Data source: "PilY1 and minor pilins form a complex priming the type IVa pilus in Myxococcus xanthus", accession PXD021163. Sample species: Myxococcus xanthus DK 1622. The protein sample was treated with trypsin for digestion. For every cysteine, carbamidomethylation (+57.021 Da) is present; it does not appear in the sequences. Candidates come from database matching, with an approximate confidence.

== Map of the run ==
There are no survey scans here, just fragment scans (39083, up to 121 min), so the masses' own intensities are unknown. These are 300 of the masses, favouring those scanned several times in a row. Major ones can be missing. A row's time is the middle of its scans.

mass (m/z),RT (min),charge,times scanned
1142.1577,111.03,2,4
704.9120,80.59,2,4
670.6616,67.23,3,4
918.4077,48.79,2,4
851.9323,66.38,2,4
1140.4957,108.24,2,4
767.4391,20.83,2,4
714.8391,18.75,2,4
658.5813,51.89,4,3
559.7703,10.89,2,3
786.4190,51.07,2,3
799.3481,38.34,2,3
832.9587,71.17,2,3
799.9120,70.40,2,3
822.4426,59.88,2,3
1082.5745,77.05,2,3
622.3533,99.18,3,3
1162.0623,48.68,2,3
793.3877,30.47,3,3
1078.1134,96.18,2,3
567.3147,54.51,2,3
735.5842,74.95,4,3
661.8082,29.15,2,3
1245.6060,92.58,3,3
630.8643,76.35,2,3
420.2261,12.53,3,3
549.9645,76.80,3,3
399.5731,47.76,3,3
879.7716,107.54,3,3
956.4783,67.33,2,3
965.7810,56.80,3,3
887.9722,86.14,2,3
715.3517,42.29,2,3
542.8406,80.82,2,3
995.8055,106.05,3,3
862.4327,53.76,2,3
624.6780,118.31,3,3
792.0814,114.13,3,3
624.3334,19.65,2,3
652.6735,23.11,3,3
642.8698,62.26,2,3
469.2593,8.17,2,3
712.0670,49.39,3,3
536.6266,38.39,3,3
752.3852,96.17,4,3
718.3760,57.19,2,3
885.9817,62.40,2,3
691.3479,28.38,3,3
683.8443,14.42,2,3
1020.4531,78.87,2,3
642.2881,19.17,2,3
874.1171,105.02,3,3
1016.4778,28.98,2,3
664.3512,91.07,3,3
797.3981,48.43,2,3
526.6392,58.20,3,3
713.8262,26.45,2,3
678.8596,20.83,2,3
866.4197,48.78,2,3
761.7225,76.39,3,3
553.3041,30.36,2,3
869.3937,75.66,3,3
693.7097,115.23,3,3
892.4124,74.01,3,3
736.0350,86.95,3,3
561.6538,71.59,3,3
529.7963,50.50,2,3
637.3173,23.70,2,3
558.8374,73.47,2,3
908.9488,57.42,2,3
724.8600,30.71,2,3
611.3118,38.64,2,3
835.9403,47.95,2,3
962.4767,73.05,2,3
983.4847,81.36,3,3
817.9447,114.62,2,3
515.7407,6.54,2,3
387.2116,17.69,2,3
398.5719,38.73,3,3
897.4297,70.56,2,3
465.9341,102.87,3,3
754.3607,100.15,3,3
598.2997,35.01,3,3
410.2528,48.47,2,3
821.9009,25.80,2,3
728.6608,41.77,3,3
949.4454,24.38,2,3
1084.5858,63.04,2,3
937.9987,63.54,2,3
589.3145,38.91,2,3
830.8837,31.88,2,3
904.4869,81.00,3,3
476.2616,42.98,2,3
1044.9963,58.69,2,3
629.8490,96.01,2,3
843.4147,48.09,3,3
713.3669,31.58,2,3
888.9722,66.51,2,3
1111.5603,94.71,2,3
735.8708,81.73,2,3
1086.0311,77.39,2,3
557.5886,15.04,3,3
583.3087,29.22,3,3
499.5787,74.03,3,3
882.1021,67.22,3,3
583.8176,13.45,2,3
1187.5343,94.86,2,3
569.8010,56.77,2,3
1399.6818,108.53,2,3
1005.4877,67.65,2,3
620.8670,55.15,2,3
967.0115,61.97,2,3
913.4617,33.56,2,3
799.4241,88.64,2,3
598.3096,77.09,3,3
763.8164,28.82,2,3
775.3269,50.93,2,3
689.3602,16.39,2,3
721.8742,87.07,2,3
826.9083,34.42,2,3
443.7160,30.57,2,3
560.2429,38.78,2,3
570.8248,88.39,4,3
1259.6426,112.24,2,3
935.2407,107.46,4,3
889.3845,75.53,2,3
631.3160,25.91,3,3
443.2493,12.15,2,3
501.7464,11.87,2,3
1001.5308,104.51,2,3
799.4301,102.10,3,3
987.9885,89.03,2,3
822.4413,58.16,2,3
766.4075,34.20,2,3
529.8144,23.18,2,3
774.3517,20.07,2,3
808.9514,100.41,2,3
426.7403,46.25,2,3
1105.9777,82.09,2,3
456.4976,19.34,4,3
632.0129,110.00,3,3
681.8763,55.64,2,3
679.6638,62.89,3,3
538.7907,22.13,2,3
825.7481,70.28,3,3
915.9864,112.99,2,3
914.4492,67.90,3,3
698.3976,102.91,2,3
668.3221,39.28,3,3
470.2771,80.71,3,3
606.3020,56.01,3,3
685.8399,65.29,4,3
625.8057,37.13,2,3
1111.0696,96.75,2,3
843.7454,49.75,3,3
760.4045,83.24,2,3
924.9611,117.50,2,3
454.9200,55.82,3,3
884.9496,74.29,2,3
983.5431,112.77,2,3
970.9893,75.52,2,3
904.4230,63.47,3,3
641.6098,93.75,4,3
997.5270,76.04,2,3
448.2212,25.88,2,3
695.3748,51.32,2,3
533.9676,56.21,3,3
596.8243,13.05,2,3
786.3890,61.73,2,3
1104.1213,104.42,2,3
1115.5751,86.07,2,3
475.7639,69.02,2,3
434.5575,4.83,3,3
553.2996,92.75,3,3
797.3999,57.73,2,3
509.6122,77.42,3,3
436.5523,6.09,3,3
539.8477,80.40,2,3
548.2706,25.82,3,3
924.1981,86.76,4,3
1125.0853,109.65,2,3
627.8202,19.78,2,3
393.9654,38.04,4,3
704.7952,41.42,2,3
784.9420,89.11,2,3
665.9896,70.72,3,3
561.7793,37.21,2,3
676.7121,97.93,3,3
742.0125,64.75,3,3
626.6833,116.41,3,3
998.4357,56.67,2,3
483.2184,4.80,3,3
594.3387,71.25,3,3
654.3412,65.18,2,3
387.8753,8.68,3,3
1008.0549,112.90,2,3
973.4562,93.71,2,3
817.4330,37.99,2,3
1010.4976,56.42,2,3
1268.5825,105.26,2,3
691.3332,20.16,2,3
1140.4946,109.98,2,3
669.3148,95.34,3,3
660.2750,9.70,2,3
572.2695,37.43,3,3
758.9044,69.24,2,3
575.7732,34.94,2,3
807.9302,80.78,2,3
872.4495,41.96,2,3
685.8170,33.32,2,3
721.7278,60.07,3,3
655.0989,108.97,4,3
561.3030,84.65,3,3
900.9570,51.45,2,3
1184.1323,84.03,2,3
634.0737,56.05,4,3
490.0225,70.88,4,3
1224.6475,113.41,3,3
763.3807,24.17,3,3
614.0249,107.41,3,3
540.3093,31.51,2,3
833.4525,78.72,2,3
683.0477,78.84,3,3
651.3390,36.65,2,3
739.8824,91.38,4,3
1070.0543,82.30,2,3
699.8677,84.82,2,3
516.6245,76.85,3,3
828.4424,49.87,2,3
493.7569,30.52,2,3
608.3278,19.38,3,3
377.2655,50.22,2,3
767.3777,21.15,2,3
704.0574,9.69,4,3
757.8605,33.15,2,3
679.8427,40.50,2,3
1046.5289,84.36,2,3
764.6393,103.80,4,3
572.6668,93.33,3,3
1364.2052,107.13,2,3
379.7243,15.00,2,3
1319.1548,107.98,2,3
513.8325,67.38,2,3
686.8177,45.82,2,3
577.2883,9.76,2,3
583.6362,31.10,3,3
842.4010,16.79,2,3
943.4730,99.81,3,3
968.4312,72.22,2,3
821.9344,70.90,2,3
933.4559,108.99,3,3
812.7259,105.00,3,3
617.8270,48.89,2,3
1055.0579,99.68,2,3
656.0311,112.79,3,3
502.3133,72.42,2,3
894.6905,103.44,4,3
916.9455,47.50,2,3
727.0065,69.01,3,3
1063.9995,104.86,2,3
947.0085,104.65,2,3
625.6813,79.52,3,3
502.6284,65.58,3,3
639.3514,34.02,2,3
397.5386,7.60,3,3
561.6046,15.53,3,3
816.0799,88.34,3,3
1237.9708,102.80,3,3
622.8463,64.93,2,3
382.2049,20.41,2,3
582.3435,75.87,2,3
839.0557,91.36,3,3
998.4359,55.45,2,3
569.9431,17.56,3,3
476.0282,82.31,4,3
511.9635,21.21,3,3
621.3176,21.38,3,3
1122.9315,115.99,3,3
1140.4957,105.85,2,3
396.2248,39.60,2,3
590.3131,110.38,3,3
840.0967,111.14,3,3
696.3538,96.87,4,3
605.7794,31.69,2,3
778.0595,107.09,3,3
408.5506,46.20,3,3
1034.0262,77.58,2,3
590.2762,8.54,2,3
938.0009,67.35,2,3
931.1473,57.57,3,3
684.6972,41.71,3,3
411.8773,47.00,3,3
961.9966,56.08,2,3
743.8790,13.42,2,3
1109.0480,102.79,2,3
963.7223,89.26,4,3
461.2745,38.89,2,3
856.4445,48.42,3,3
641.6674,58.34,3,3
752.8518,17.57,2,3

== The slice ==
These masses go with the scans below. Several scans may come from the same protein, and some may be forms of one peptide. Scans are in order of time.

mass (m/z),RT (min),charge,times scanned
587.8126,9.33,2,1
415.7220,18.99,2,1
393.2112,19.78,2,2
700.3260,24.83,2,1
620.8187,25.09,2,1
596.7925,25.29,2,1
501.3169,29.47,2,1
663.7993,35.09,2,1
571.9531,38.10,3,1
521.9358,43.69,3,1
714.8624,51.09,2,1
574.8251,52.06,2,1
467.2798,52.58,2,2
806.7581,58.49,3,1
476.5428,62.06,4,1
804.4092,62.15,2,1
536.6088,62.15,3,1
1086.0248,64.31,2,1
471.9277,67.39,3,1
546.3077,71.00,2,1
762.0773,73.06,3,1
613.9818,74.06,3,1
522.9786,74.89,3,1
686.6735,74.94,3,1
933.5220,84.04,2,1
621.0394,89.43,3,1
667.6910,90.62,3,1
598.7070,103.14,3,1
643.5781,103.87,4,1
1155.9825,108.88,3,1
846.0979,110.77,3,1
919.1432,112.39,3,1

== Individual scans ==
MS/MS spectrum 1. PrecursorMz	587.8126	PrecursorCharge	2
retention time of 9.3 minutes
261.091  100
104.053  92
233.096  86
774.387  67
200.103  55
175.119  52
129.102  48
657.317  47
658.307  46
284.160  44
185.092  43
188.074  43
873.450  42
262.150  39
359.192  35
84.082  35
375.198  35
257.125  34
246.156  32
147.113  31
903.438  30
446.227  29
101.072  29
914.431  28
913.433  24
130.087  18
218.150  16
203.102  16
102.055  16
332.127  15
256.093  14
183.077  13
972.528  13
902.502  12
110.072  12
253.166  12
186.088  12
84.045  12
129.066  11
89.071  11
Suggested sequence: TTVVSQQGQAR - confident
From: Non-ribosomal peptide synthetase (MXAN_1607, Q1DBW4)
Fragment assignments:
  175.119 y1
  246.156 y2
  774.387 y7
  873.450 y8
  972.528 y9
  203.102 b2
  185.092 b2-H2O
  284.160 b3-H2O
  257.125 int GQA
  84.045 Q-NH3 immonium
  101.072 Q immonium

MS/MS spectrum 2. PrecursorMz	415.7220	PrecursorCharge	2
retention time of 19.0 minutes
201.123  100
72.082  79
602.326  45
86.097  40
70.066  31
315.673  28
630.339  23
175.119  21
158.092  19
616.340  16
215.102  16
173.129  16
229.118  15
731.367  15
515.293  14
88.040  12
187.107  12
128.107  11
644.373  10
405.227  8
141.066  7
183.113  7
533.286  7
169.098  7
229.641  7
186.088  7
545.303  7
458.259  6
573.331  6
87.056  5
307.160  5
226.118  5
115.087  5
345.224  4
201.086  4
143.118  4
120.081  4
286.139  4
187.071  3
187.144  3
Suggested sequence: VDAEALGR - confident
From: Uracil phosphoribosyltransferase (MXAN_0123, Q1DG17)
Fragment assignments:
  175.119 y1
  345.224 y3
  545.303 y5
  616.340 y6
  731.367 y7
  215.102 b2
  286.139 b3
  158.092 y1-NH3
  187.107 a2
  72.082 V immonium
  86.097 L/I immonium
  88.040 D immonium

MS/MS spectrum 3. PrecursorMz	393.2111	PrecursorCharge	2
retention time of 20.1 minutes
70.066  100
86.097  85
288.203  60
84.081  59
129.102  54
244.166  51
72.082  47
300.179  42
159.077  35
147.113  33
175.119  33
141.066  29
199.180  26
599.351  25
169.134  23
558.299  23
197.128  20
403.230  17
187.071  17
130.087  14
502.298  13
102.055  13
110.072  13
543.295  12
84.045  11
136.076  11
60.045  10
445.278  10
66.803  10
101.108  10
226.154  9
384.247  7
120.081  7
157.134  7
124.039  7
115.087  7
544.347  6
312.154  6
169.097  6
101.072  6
Suggested sequence: GEPVDIR - confident
From: Sigma-54 dependent transcriptional regulator, Fis family (MXAN_4020, Q1D574)
Fragment assignments:
  175.119 y1
  288.203 y2
  403.230 y3
  502.298 y4
  599.351 y5
  300.179 y5²⁺
  187.071 b2
  159.077 a2
  169.134 int PV-CO
  197.128 int PV
  312.154 int PVD
  70.066 P immonium
  72.082 V immonium
  84.045 E-H2O immonium
  86.097 L/I immonium
  102.055 E immonium

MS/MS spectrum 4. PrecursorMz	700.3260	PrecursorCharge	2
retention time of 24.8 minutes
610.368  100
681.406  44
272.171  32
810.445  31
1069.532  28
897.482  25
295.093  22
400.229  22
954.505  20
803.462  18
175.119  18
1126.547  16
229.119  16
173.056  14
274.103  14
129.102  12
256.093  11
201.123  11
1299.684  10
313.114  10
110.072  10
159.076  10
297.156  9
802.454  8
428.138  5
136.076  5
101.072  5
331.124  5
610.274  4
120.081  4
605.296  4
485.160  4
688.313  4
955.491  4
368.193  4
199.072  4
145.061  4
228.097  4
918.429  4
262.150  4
Suggested sequence: GDTGDGSEAPLGAPR - confident
From: RNA methyltransferase (BHS09_07200, A0AAE6KW81)
Fragment assignments:
  175.119 y1
  272.171 y2
  400.229 y4
  610.368 y6
  681.406 y7
  810.445 y8
  897.482 y9
  954.505 y10
  1069.532 y11
  1126.547 y12
  173.056 b2
  274.103 b3
  331.124 b4
  605.296 y13-H2O²⁺
  256.093 b3-H2O
  313.114 b4-H2O
  428.138 b5-H2O
  485.160 b6-H2O
  145.061 a2
  159.076 int TG

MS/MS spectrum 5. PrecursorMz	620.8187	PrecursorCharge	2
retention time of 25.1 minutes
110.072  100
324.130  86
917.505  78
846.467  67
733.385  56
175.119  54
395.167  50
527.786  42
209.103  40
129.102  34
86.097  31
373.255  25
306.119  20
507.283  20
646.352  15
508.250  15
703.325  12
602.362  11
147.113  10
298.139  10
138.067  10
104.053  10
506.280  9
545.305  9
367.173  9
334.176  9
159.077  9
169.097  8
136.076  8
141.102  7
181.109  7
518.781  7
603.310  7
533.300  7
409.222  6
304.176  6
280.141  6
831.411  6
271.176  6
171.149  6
Suggested sequence: DAHALSTGDVVR - confident
From: Sigma-54 dependent transcriptional regulator, Fis family (MXAN_4020, Q1D574)
Fragment assignments:
  175.119 y1
  373.255 y3
  545.305 y5
  646.352 y6
  733.385 y7
  846.467 y8
  917.505 y9
  527.786 y10²⁺
  324.130 b3
  395.167 b4
  508.250 b5
  518.781 y10-H2O²⁺
  306.119 b3-H2O
  159.077 a2
  367.173 a4
  181.109 int AH-CO
  209.103 int AH
  280.141 int AHA
  409.222 int HALS
  86.097 L/I immonium
  110.072 H immonium

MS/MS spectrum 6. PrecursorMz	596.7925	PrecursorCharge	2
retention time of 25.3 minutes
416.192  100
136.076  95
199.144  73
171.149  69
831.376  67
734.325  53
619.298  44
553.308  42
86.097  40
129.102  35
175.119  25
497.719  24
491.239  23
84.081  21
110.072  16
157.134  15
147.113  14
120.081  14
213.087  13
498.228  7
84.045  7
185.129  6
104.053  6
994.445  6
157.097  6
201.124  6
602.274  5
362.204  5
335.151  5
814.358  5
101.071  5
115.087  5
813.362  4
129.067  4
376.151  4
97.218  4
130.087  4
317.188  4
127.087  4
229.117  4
Suggested sequence: no reliable match

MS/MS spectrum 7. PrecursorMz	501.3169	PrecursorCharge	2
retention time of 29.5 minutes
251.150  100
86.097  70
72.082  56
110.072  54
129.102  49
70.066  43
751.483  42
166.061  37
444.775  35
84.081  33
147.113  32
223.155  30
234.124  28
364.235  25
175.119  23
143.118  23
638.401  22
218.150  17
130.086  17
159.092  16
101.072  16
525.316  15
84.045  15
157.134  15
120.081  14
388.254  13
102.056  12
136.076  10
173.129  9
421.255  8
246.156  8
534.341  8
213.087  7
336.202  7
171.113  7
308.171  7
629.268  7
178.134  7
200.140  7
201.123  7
Suggested sequence: LHLLHGLAK - confident
From: Uracil phosphoribosyltransferase (MXAN_0123, Q1DG17)
Fragment assignments:
  147.113 y1
  218.150 y2
  388.254 y4
  525.316 y5
  638.401 y6
  751.483 y7
  444.775 y8²⁺
  251.150 b2
  364.235 b3
  336.202 b6²⁺
  129.102 y1-H2O
  130.086 y1-NH3
  200.140 y2-H2O
  201.123 y2-NH3
  223.155 a2
  143.118 int GL-CO
  171.113 int GL
  308.171 int LHG
  421.255 int LLHG
  84.081 K-NH3 immonium
  86.097 L/I immonium
  110.072 H immonium

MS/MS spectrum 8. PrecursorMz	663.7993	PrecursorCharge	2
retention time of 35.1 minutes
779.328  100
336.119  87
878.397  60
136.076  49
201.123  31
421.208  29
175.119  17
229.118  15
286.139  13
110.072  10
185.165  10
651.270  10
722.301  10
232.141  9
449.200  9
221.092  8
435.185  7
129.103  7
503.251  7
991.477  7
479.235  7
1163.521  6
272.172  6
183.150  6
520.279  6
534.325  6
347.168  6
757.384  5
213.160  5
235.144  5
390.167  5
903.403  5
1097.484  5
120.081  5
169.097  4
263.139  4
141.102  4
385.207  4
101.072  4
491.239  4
Suggested sequence: YGDIVGACQGMR - confident
From: Sigma-54 dependent transcriptional regulator, Fis family (MXAN_4020, Q1D574)
Fragment assignments:
  175.119 y1
  491.239 y4
  651.270 y5
  722.301 y6
  779.328 y7
  390.167 y7²⁺
  878.397 y8
  991.477 y9
  1163.521 y11
  221.092 b2
  336.119 b3
  449.200 b4
  421.208 a4
  185.165 int IV-CO
  201.123 int DI-CO
  213.160 int IV
  229.118 int DI
  286.139 int GDI
  385.207 int GDIV
  101.072 Q immonium
  136.076 Y immonium

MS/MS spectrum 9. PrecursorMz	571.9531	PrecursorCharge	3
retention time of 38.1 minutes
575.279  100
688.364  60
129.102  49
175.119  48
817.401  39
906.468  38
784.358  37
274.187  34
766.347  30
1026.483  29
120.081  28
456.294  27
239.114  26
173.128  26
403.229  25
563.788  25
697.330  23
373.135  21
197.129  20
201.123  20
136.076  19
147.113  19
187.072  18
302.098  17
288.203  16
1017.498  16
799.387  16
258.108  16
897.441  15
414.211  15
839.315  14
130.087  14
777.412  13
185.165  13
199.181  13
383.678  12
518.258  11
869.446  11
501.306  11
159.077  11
Suggested sequence: ERQPGESLELGDEVR - confident
From: Trigger factor (MXAN_6153, Q1CZ89)
Fragment assignments:
  175.119 y1
  274.187 y2
  403.229 y3
  518.258 y4
  575.279 y5
  688.364 y6
  817.401 y7
  414.211 b3
  697.330 b6
  784.358 b7
  897.441 b8
  1026.483 b9
  799.387 y7-H2O
  766.347 b7-H2O
  383.678 b7-H2O²⁺
  869.446 a8
  159.077 int GE-CO
  173.128 int SL-CO
  187.072 int GE
  201.123 int SL
  302.098 int GDE

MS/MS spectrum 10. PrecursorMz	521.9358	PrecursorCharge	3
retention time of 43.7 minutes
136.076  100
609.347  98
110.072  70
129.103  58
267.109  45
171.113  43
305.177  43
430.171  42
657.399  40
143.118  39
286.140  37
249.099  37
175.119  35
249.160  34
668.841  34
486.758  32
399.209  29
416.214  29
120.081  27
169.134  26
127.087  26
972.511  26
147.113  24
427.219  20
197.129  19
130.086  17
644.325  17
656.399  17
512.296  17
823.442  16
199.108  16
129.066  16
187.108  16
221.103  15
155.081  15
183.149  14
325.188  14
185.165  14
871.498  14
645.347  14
Suggested sequence: EHYPTLDVPLHSR - confident
From: Uracil phosphoribosyltransferase (MXAN_0123, Q1DG17)
Fragment assignments:
  175.119 y1
  399.209 y3
  512.296 y4
  609.347 y5
  305.177 y5²⁺
  823.442 y7
  267.109 b2
  430.171 b3
  249.099 b2-H2O
  169.134 int VP-CO
  171.113 int PT-CO
  197.129 int VP
  199.108 int PT
  427.219 int PTLD
  110.072 H immonium
  136.076 Y immonium

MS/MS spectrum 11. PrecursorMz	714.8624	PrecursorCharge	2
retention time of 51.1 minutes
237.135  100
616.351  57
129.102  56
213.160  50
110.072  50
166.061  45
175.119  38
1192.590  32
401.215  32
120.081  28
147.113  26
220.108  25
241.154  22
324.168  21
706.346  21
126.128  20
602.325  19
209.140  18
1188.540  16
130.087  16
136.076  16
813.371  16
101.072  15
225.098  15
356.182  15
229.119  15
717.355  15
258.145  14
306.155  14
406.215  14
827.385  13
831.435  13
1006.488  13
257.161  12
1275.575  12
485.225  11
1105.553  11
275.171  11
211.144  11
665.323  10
Suggested sequence: VHSVMCVPLMQK - confident
From: Sigma-54 dependent transcriptional regulator, Fis family (MXAN_4020, Q1D574)
Fragment assignments:
  147.113 y1
  275.171 y2
  406.215 y3
  616.351 y5
  1006.488 y8
  1105.553 y9
  1192.590 y10
  665.323 y11²⁺
  237.135 b2
  324.168 b3
  813.371 b7
  129.102 y1-H2O
  130.087 y1-NH3
  257.161 y2-H2O
  258.145 y2-NH3
  306.155 b3-H2O
  209.140 a2
  706.346 prec-NH3²⁺
  211.144 int PL
  225.098 int HS
  101.072 Q immonium
  110.072 H immonium

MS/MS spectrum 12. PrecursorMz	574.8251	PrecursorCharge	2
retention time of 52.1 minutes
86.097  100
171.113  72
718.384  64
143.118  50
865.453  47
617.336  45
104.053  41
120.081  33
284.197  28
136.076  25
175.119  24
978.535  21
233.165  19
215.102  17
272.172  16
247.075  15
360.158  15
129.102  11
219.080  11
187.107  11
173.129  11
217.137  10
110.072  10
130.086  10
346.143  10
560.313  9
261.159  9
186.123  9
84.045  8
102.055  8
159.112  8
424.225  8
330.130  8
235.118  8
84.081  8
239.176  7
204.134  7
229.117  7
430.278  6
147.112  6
Suggested sequence: AVLFTGGTGIGR - confident
From: Molybdenum cofactor biosynthesis protein B (moaB, Q1D8P7)
Fragment assignments:
  175.119 y1
  560.313 y6
  617.336 y7
  718.384 y8
  865.453 y9
  978.535 y10
  171.113 b2
  284.197 b3
  424.225 y9-H2O²⁺
  143.118 a2
  233.165 int LF-CO
  261.159 int LF
  86.097 L/I immonium
  120.081 F immonium

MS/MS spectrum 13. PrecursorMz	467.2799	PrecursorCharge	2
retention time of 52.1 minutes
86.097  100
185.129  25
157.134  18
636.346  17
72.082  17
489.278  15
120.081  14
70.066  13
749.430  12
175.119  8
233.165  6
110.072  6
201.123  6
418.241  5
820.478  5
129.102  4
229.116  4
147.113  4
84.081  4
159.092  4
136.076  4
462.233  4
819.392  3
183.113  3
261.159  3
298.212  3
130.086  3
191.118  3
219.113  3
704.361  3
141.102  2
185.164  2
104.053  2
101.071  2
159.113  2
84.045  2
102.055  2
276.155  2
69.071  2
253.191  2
Suggested sequence: IALFATAAR - confident
From: RNA methyltransferase (BHS09_07200, A0AAE6KW81)
Fragment assignments:
  175.119 y1
  418.241 y4
  489.278 y5
  636.346 y6
  749.430 y7
  185.129 b2
  298.212 b3
  157.134 a2
  191.118 int FA-CO
  219.113 int FA
  233.165 int LF-CO
  261.159 int LF
  86.097 L/I immonium
  120.081 F immonium

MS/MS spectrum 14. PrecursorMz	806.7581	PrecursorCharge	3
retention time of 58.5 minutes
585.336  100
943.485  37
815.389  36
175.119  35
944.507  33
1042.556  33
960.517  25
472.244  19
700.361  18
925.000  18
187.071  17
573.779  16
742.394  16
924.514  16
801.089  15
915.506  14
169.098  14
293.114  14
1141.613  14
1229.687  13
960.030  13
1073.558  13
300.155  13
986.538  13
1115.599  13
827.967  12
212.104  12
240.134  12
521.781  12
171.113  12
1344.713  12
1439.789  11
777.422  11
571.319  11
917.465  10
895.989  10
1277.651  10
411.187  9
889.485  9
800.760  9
Suggested sequence: EGLEAAGHGIAGTLVVKDDPEAIR - confident
From: Molybdenum cofactor biosynthesis protein B (moaB, Q1D8P7)
Fragment assignments:
  175.119 y1
  585.336 y5
  700.361 y6
  815.389 y7
  943.485 y8
  472.244 y8²⁺
  1042.556 y9
  521.781 y9²⁺
  1141.613 y10
  571.319 y10²⁺
  895.989 y17²⁺
  924.514 y18²⁺
  960.030 y19²⁺
  187.071 b2
  300.155 b3
  1277.651 b14
  917.465 b19²⁺
  915.506 y18-H2O²⁺
  986.538 y20-H2O²⁺
  411.187 b4-H2O
  573.779 b13-H2O²⁺
  800.760 prec-H2O³⁺
  801.089 prec-NH3³⁺
  171.113 int GL

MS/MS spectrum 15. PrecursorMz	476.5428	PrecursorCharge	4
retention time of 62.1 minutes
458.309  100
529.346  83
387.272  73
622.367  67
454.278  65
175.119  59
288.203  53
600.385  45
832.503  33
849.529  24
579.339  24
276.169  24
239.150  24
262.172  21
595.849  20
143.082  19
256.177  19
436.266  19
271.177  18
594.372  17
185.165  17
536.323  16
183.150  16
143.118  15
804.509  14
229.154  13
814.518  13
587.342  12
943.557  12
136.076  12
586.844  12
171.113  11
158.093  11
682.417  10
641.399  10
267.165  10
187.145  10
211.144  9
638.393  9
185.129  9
Suggested sequence: VRPTPAPLKETLAAAVLR - confident
From: RNA methyltransferase (BHS09_07200, A0AAE6KW81)
Fragment assignments:
  175.119 y1
  288.203 y2
  387.272 y3
  458.309 y4
  529.346 y5
  600.385 y6
  814.518 y8
  943.557 y9
  641.399 y12²⁺
  256.177 b2
  454.278 b4
  276.169 b5²⁺
  622.367 b6
  832.503 b8
  595.849 b11²⁺
  158.093 y1-NH3
  271.177 y2-NH3
  239.150 b2-NH3
  436.266 b4-H2O
  267.165 b5-H2O²⁺
  586.844 b11-H2O²⁺
  594.372 a6
  804.509 a8
  143.082 int AA
  143.118 int AV-CO
  171.113 int AV
  183.150 int PL-CO
  185.129 int LA
  211.144 int PL
  682.417 int PLKETL
  587.342 b11-H2O²⁺ M+1

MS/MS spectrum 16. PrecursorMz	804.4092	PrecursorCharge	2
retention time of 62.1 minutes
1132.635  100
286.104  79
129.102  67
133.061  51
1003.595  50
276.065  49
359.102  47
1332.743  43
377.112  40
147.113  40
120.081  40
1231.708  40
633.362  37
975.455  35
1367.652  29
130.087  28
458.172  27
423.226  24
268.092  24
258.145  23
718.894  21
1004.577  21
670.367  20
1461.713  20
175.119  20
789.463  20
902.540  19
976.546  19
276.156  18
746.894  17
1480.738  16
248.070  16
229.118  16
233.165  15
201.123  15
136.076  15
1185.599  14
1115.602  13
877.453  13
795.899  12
Suggested sequence: DCTVETLRPLFEK - confident
From: Molybdenum cofactor biosynthesis protein B (moaB, Q1D8P7)
Fragment assignments:
  147.113 y1
  276.156 y2
  423.226 y3
  633.362 y5
  789.463 y6
  902.540 y7
  1003.595 y8
  1132.635 y9
  1231.708 y10
  1332.743 y11
  746.894 y12²⁺
  276.065 b2
  377.112 b3
  975.455 b8
  1185.599 b10
  1461.713 b12
  129.102 y1-H2O
  130.087 y1-NH3
  258.145 y2-H2O
  1115.602 y9-NH3
  359.102 b3-H2O
  458.172 b4-H2O
  248.070 a2
  795.899 prec-NH3²⁺
  201.123 int TV
  229.118 int VE
  120.081 F immonium

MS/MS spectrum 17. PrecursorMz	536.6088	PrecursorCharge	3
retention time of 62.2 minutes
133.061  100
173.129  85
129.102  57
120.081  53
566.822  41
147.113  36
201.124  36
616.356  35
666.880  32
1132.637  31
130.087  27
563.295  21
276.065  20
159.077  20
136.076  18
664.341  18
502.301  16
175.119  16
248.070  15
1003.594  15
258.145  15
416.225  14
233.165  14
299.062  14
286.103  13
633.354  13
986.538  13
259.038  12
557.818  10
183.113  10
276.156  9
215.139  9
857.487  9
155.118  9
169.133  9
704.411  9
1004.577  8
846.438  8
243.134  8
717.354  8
The same neutral mass as scan 16, in a different charge state and at about the same time. The peaks in common include scan 16's b2, y1, y2, y5, y8 and y9.
Suggested sequence: DCTVETLRPLFEK - confident
From: Molybdenum cofactor biosynthesis protein B (moaB, Q1D8P7)
Fragment assignments:
  147.113 y1
  276.156 y2
  633.354 y5
  1003.594 y8
  502.301 y8²⁺
  1132.637 y9
  566.822 y9²⁺
  616.356 y10²⁺
  666.880 y11²⁺
  276.065 b2
  129.102 y1-H2O
  130.087 y1-NH3
  258.145 y2-H2O
  557.818 y9-H2O²⁺
  248.070 a2
  173.129 int TV-CO
  183.113 int TV-H2O
  201.124 int TV
  215.139 int TL
  120.081 F immonium
Likely interfering peptide: KLFEDVNVTFSPGR, 3+, precursor 536.95. Ions: y1 175.119, y4 416.225, y5 563.295, y6 664.341, b7 846.438

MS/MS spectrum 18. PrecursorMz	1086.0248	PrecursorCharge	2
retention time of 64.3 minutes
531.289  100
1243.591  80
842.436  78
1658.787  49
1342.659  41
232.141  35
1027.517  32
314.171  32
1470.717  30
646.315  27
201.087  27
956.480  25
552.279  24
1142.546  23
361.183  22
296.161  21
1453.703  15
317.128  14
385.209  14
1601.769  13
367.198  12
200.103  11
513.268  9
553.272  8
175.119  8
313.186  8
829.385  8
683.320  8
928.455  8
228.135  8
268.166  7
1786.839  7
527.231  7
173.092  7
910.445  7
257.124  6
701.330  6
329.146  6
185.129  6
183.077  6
Suggested sequence: EALAQGMQVTDANPVDGLEGR - confident
From: Uracil phosphoribosyltransferase (MXAN_0123, Q1DG17)
Fragment assignments:
  175.119 y1
  232.141 y2
  361.183 y3
  531.289 y5
  646.315 y6
  842.436 y8
  956.480 y9
  1027.517 y10
  1142.546 y11
  1243.591 y12
  1342.659 y13
  1470.717 y14
  1601.769 y15
  1658.787 y16
  1786.839 y17
  201.087 b2
  314.171 b3
  385.209 b4
  513.268 b5
  701.330 b7
  829.385 b8
  928.455 b9
  1453.703 y14-NH3
  183.077 b2-H2O
  296.161 b3-H2O
  367.198 b4-H2O
  552.279 b6-H2O
  683.320 b7-H2O
  910.445 b9-H2O
  173.092 a2
  185.129 int AL
  200.103 int AQ
  228.135 int QV
  257.124 int AQG
  313.186 int LAQ
  317.128 int QGM

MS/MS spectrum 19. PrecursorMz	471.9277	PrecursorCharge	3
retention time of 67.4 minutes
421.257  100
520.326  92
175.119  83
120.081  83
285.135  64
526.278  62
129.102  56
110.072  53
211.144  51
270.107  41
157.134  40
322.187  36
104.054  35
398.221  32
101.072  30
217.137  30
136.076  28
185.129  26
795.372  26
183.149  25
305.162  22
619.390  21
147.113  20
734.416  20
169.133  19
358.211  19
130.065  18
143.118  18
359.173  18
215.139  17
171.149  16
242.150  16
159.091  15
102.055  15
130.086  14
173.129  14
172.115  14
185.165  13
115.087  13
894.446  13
Suggested sequence: FHLQPGDVVVFR - confident
From: DNA-binding protein (MXAN_6326, Q1CYS2)
Fragment assignments:
  175.119 y1
  322.187 y2
  421.257 y3
  520.326 y4
  619.390 y5
  734.416 y6
  285.135 b2
  398.221 b3
  526.278 b4
  795.372 b7
  894.446 b8
  305.162 y2-NH3
  242.150 int LQ
  270.107 int PGD
  101.072 Q immonium
  110.072 H immonium
  120.081 F immonium

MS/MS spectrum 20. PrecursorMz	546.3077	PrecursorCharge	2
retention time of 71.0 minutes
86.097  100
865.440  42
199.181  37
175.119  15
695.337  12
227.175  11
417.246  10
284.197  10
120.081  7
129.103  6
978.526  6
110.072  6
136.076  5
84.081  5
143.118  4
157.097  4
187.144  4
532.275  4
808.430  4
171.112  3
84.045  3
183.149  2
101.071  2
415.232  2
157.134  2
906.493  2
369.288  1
Suggested sequence: LLGLYDLER - confident
From: Sigma-54 dependent transcriptional regulator, Fis family (MXAN_4020, Q1D574)
Fragment assignments:
  175.119 y1
  417.246 y3
  532.275 y4
  695.337 y5
  865.440 y7
  978.526 y8
  227.175 b2
  284.197 b3
  199.181 a2
  143.118 int LG-CO
  171.112 int LG
  84.045 E-H2O immonium
  86.097 L/I immonium
  136.076 Y immonium

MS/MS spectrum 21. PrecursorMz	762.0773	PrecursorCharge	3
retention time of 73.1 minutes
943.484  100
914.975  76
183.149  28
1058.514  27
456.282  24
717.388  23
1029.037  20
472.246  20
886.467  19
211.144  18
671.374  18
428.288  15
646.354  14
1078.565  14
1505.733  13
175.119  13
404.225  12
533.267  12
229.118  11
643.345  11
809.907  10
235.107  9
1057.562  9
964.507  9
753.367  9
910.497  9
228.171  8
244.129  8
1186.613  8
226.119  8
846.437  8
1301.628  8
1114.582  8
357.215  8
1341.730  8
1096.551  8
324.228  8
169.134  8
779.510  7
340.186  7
Suggested sequence: KVEVPLLGFDKDPEALEAASR - confident
From: RNA methyltransferase (BHS09_07200, A0AAE6KW81)
Fragment assignments:
  175.119 y1
  404.225 y4
  533.267 y5
  646.354 y6
  717.388 y7
  846.437 y8
  943.484 y9
  472.246 y9²⁺
  1058.514 y10
  1186.613 y11
  1301.628 y12
  1505.733 y14
  753.367 y14²⁺
  809.907 y15²⁺
  914.975 y17²⁺
  964.507 y18²⁺
  643.345 y18³⁺
  1029.037 y19²⁺
  1078.565 y20²⁺
  228.171 b2
  357.215 b3
  456.282 b4
  779.510 b7
  1341.730 b12
  671.374 b12²⁺
  211.144 b2-NH3
  340.186 b3-NH3
  428.288 a4
  229.118 int VE
  244.129 int DK
  324.228 int PLL

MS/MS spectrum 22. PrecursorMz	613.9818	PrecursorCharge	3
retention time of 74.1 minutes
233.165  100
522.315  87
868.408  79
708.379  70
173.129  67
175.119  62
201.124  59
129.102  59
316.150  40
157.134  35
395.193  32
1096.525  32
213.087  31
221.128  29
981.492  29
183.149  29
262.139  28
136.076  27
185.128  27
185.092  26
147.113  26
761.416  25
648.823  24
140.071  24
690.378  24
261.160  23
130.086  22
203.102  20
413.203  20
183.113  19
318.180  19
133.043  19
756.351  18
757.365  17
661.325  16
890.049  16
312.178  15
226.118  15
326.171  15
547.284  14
Suggested sequence: ETLSLSLDLCGEPLHR - confident
From: RNA methyltransferase (BHS09_07200, A0AAE6KW81)
Fragment assignments:
  175.119 y1
  312.178 y2
  522.315 y4
  708.379 y6
  868.408 y7
  981.492 y8
  1096.525 y9
  648.823 y11²⁺
  213.087 b2-H2O
  326.171 b3-H2O
  413.203 b4-H2O
  203.102 a2
  316.150 int SLD
  133.043 C(cam) immonium

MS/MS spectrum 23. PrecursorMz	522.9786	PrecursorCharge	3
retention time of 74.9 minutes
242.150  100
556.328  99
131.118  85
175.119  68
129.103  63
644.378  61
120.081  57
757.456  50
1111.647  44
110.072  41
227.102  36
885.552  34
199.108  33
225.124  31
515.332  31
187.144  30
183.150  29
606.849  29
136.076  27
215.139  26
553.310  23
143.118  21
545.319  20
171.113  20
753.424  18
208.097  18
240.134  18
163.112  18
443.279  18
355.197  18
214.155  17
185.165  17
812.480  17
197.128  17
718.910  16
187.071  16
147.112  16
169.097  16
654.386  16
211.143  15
Suggested sequence: LQLTPEKLEQLVR - confident
From: Trigger factor (MXAN_6153, Q1CZ89)
Fragment assignments:
  175.119 y1
  515.332 y4
  644.378 y5
  757.456 y6
  885.552 y7
  443.279 y7²⁺
  1111.647 y9
  556.328 y9²⁺
  606.849 y10²⁺
  242.150 b2
  654.386 y11-H2O²⁺
  718.910 y12-NH3²⁺
  225.124 b2-NH3
  214.155 a2
  171.113 int TP-CO
  187.144 int LT-CO
  197.128 int LT-H2O
  199.108 int TP
  215.139 int LT
  227.102 int PE
  355.197 int PEK

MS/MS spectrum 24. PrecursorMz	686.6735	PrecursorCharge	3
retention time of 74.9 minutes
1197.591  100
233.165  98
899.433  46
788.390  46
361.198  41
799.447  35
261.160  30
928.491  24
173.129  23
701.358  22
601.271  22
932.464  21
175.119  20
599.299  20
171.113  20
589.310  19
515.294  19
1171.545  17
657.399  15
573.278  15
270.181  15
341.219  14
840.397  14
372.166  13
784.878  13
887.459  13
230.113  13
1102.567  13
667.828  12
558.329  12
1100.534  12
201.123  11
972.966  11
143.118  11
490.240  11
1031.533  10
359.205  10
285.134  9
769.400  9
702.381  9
Suggested sequence: LFTQSFHPGDEPIVEWR - confident
From: Uracil phosphoribosyltransferase (MXAN_0123, Q1DG17)
Fragment assignments:
  175.119 y1
  361.198 y2
  490.240 y3
  589.310 y4
  799.447 y6
  928.491 y7
  1100.534 y9
  1197.591 y10
  599.299 y10²⁺
  667.828 y11²⁺
  899.433 y15²⁺
  972.966 y16²⁺
  261.160 b2
  233.165 a2
  230.113 int TQ
  285.134 int FH
  372.166 int SFH
Likely interfering peptide: VPFTLVVGDNEVSGEGVSPR, 3+, precursor 686.69. Ions: y3 359.205, y5 515.294, b5 558.329, b6 657.399, y7 701.358, y8 788.390, y9 887.459

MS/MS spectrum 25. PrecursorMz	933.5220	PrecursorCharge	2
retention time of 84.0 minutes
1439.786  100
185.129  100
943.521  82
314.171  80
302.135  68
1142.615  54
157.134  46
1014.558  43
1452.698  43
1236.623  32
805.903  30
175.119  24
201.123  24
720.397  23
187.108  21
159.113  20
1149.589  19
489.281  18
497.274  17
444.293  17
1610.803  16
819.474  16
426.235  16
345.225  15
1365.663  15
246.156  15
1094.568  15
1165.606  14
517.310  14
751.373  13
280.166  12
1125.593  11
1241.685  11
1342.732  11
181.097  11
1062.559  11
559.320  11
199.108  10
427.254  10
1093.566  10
Suggested sequence: ALELPTVQAPSLEGVSVR - confident
From: Trigger factor (MXAN_6153, Q1CZ89)
Fragment assignments:
  175.119 y1
  517.310 y5
  943.521 y9
  1014.558 y10
  1142.615 y11
  1241.685 y12
  1342.732 y13
  1439.786 y14
  720.397 y14²⁺
  185.129 b2
  314.171 b3
  427.254 b4
  1125.593 y11-NH3
  157.134 a2
  181.097 int PT-H2O
  199.108 int PT
  201.123 int TV
  426.235 int PTVQ
  497.274 int PTVQA
Likely interfering peptide: SVDISESSNEFLDVVAR, 2+, precursor 933.96. Ions: b2 187.108, y2 246.156, b3 302.135, y3 345.225, y4 444.293, y5 559.320, y7 819.474, y9 1062.559, y10 1149.589, y11 1236.623, y12 1365.663, y13 1452.698

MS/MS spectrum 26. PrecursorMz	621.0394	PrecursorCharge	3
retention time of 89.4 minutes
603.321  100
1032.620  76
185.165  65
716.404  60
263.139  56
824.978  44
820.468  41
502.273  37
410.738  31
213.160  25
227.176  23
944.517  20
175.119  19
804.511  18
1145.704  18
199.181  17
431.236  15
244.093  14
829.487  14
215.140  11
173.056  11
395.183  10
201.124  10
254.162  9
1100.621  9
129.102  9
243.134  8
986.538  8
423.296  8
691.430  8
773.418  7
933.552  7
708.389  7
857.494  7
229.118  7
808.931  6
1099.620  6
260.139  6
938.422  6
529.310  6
Suggested sequence: VLPRPGALLDIITAQQR - confident
From: Uracil phosphoribosyltransferase (MXAN_0123, Q1DG17)
Fragment assignments:
  175.119 y1
  431.236 y3
  502.273 y4
  603.321 y5
  716.404 y6
  829.487 y7
  944.517 y8
  824.978 y15²⁺
  213.160 b2
  691.430 b7
  804.511 b8
  1032.620 b10
  1145.704 b11
  185.165 a2
  199.181 int LL-CO
  201.124 int LD-CO
  215.140 int IT
  227.176 int LL
  229.118 int LD
  254.162 int PR

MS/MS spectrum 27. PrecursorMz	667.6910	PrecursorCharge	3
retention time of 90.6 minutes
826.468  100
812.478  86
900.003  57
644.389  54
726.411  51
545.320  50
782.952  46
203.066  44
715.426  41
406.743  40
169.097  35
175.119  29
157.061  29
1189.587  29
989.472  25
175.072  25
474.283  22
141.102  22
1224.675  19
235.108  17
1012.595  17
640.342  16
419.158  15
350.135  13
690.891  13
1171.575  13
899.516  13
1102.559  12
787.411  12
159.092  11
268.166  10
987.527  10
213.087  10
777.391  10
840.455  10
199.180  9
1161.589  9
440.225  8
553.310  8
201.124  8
Suggested sequence: SDFSLARPDLSPAVAWLR - confident
From: Uracil phosphoribosyltransferase (MXAN_0123, Q1DG17)
Fragment assignments:
  175.119 y1
  474.283 y3
  545.320 y4
  644.389 y5
  715.426 y6
  812.478 y7
  406.743 y7²⁺
  899.516 y8
  1012.595 y9
  1224.675 y11
  690.891 y12²⁺
  726.411 y13²⁺
  782.952 y14²⁺
  826.468 y15²⁺
  900.003 y16²⁺
  203.066 b2
  350.135 b3
  777.391 b7
  989.472 b9
  1102.559 b10
  1189.587 b11
  419.158 b4-H2O
  1171.575 b11-H2O
  175.072 a2
  1161.589 a11
  141.102 int PA-CO
  169.097 int PA
  201.124 int SL
  213.087 int PD
  235.108 int FS
  268.166 int PAV
  440.225 int ARPD
  159.092 W immonium

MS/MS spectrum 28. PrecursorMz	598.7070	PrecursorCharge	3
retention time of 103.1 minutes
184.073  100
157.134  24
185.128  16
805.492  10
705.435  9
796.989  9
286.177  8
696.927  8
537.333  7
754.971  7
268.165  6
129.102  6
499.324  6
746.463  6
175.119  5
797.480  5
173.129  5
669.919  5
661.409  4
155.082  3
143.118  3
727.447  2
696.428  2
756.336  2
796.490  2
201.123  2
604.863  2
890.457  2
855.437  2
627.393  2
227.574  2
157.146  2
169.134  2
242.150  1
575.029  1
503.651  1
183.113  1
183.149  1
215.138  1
Suggested sequence: ALTVALLDRVAALVRGR - fairly confident
From: Uracil phosphoribosyltransferase (MXAN_0123, Q1DG17)
Fragment assignments:
  175.119 y1
  499.324 y9²⁺
  669.919 y12²⁺
  705.435 y13²⁺
  754.971 y14²⁺
  503.651 y14³⁺
  805.492 y15²⁺
  537.333 y15³⁺
  575.029 y16³⁺
  185.128 b2
  286.177 b3
  797.480 b8
  604.863 y11-NH3²⁺
  661.409 y12-NH3²⁺
  696.428 y13-H2O²⁺
  696.927 y13-NH3²⁺
  746.463 y14-NH3²⁺
  796.490 y15-H2O²⁺
  796.989 y15-NH3²⁺
  268.165 b3-H2O
  157.134 a2
  173.129 int TV-CO
  183.113 int TV-H2O
  201.123 int TV
  215.138 int LT
  242.150 int VAA

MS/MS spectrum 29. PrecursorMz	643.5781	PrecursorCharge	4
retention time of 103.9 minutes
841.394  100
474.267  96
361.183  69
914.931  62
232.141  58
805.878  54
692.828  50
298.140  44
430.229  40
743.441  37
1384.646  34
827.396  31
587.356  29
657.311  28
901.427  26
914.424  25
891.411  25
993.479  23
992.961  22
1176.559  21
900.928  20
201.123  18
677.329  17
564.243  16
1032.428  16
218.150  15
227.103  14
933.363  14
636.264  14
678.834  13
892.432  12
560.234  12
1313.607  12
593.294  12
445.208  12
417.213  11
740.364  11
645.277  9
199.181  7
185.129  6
Suggested sequence: YREDIVNGLDHAPEAFVGLLEGR via the M+1 peak - fairly confident
From: Oxidoreductase, zinc-binding dehydrogenase family (MXAN_3170, Q1D7K0)
Fragment assignments:
  232.141 y2
  361.183 y3
  474.267 y4
  587.356 y5
  743.441 y7
  564.243 b4
  677.329 b5
  298.140 int APE
  445.208 int PEAF
Likely interfering peptide: YDAHPMSMVSSTVAALSSFYPDAK, 4+, precursor 644.55. Ions: y2 218.150, y4 430.229, y5 593.294, y6 740.364, y7 827.396, y8 914.424, b8 933.363, b9 1032.428

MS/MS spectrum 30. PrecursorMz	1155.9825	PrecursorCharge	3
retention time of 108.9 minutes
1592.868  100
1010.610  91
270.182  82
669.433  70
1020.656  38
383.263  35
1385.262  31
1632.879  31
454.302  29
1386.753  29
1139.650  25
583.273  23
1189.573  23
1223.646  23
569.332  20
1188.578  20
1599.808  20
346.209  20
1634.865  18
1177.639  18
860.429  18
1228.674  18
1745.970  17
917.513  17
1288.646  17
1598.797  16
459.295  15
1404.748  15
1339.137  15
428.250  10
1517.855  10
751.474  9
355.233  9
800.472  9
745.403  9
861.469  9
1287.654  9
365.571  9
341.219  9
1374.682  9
Suggested sequence: AVVLADKPLLGPDDLDLKPENLEPIMPLLQAK - confident
From: Sigma-54 dependent transcriptional regulator, Fis family (MXAN_4020, Q1D574)
Fragment assignments:
  346.209 y3
  459.295 y4
  669.433 y6
  800.472 y7
  1010.610 y9
  1139.650 y10
  1592.868 y14
  917.513 y16²⁺
  1223.646 y22²⁺
  1385.262 y25²⁺
  270.182 b3
  383.263 b4
  454.302 b5
  569.332 b6
  1020.656 b10
  1404.748 b14
  1517.855 b15
  1632.879 b16
  1745.970 b17
  1228.674 b23²⁺
  1386.753 b14-H2O
  355.233 int LLQ
  428.250 int LADK
  583.273 int PENLE

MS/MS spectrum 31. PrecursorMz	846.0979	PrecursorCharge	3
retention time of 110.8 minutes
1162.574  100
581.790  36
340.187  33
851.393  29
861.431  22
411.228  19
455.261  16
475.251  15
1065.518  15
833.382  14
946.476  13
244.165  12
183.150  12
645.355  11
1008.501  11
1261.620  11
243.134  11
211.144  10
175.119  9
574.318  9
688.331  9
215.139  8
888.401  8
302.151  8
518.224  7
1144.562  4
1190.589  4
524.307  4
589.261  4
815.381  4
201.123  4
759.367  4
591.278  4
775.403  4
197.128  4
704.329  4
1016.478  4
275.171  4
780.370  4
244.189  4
Suggested sequence: FGMTTELAPIEALPGFSEAVAEGAK - fairly confident
From: Trigger factor (MXAN_6153, Q1CZ89)
Fragment assignments:
  275.171 y3
  475.251 y5
  574.318 y6
  645.355 y7
  861.431 y9
  1008.501 y10
  1065.518 y11
  1162.574 y12
  581.790 y12²⁺
  851.393 b8
  1261.620 b12
  201.123 y2-NH3
  1144.562 y12-H2O
  833.382 b8-H2O
  183.150 int PI-CO
  211.144 int PI
  215.139 int EL-CO
  243.134 int EL
  302.151 int PGF
  340.187 int PIE
  518.224 int PGFSE
  524.307 int PIEAL
  589.261 int PGFSEA

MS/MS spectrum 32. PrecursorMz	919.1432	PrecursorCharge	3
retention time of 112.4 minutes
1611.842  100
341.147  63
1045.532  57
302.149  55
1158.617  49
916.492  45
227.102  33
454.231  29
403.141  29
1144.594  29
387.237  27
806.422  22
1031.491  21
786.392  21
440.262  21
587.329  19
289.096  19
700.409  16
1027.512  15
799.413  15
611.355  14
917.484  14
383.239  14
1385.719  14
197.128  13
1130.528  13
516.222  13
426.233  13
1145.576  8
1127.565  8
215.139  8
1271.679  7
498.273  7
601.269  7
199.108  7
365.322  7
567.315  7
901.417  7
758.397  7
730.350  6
Suggested sequence: GPFITINCGAIPENLLESELFGHVK - confident
From: Sigma-54 dependent transcriptional regulator, Fis family (MXAN_4020, Q1D574)
Fragment assignments:
  383.239 y3
  440.262 y4
  587.329 y5
  700.409 y6
  916.492 y8
  1045.532 y9
  1158.617 y10
  1271.679 y11
  1385.719 y12
  1611.842 y14
  806.422 y14²⁺
  302.149 b3
  1031.491 b10
  1144.594 b11
  1027.512 y9-H2O
  498.273 b5-H2O
  611.355 b6-H2O
  1127.565 b11-NH3
  197.128 int IT-H2O
  199.108 int PE-CO
  215.139 int IT
  227.102 int PE
  289.096 int CGA
  341.147 int PEN
  403.141 int NCGA
  454.231 int IPEN
  567.315 int PENLL

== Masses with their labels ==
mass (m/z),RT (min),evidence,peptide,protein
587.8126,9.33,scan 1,TTVVSQQGQAR,Non-ribosomal peptide synthetase (Q1DBW4)
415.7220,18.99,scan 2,VDAEALGR,Uracil phosphoribosyltransferase (Q1DG17)
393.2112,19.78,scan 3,GEPVDIR,"Sigma-54 dependent transcriptional regulator, Fis family (Q1D574)"
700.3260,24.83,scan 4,GDTGDGSEAPLGAPR,RNA methyltransferase (A0AAE6KW81)
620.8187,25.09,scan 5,DAHALSTGDVVR,"Sigma-54 dependent transcriptional regulator, Fis family (Q1D574)"
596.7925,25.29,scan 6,unlabelled,-
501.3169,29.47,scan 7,LHLLHGLAK,Uracil phosphoribosyltransferase (Q1DG17)
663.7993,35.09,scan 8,YGDIVGACQGMR,"Sigma-54 dependent transcriptional regulator, Fis family (Q1D574)"
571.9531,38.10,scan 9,ERQPGESLELGDEVR,Trigger factor (Q1CZ89)
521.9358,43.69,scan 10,EHYPTLDVPLHSR,Uracil phosphoribosyltransferase (Q1DG17)
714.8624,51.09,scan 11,VHSVMCVPLMQK,"Sigma-54 dependent transcriptional regulator, Fis family (Q1D574)"
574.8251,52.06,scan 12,AVLFTGGTGIGR,moaB
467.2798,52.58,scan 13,IALFATAAR,RNA methyltransferase (A0AAE6KW81)
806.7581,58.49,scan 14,EGLEAAGHGIAGTLVVKDDPEAIR,moaB
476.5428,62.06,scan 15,VRPTPAPLKETLAAAVLR,RNA methyltransferase (A0AAE6KW81)
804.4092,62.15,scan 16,DCTVETLRPLFEK,moaB
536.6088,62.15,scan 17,DCTVETLRPLFEK,moaB
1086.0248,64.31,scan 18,EALAQGMQVTDANPVDGLEGR,Uracil phosphoribosyltransferase (Q1DG17)
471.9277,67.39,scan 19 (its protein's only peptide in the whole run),FHLQPGDVVVFR,DNA-binding protein (Q1CYS2) (rests on one peptide)
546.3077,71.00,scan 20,LLGLYDLER,"Sigma-54 dependent transcriptional regulator, Fis family (Q1D574)"
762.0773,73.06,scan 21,KVEVPLLGFDKDPEALEAASR,RNA methyltransferase (A0AAE6KW81)
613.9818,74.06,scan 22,ETLSLSLDLCGEPLHR,RNA methyltransferase (A0AAE6KW81)
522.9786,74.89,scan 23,LQLTPEKLEQLVR,Trigger factor (Q1CZ89)
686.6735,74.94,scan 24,LFTQSFHPGDEPIVEWR,Uracil phosphoribosyltransferase (Q1DG17)
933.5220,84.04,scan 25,ALELPTVQAPSLEGVSVR,Trigger factor (Q1CZ89)
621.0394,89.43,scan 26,VLPRPGALLDIITAQQR,Uracil phosphoribosyltransferase (Q1DG17)
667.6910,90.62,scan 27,SDFSLARPDLSPAVAWLR,Uracil phosphoribosyltransferase (Q1DG17)
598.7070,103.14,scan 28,ALTVALLDRVAALVRGR,Uracil phosphoribosyltransferase (Q1DG17)
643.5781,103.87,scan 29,YREDIVNGLDHAPEAFVGLLEGR via the M+1 peak,"Oxidoreductase, zinc-binding dehydrogenase family (Q1D7K0)"
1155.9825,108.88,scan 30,AVVLADKPLLGPDDLDLKPENLEPIMPLLQAK,"Sigma-54 dependent transcriptional regulator, Fis family (Q1D574)"
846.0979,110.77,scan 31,FGMTTELAPIEALPGFSEAVAEGAK,Trigger factor (Q1CZ89)
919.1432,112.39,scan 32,GPFITINCGAIPENLLESELFGHVK,"Sigma-54 dependent transcriptional regulator, Fis family (Q1D574)"

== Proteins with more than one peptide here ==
- Scans 2, 7, 10, 18, 24, 26, 27 and 28: 8 peptides of Uracil phosphoribosyltransferase (MXAN_0123, Q1DG17). These scans cover residues 2-19, 63-75, 163-170, 174-220 and 324-357 of its 403 residues.
- Scans 3, 5, 8, 11, 20, 30 and 32: 7 peptides of Sigma-54 dependent transcriptional regulator, Fis family (MXAN_4020, Q1D574). These scans cover residues 71-82, 143-151, 238-249, 311-322, 364-388, 443-449 and 541-572 of its 630 residues.
- Scans 4, 13, 15, 21 and 22: 5 peptides of RNA methyltransferase (BHS09_07200, A0AAE6KW81). These scans cover residues 5-13, 149-164, 169-186, 254-274 and 386-400 of its 418 residues.
- Scans 9, 23, 25 and 31: 4 peptides of Trigger factor (MXAN_6153, Q1CZ89). These scans cover residues 65-82, 110-124, 142-166 and 329-341 of its 396 residues.
- Scans 12, 14, 16 and 17: 3 peptides of Molybdenum cofactor biosynthesis protein B (moaB, Q1D8P7). These scans cover residues 27-50, 63-74 and 76-88 of its 155 residues.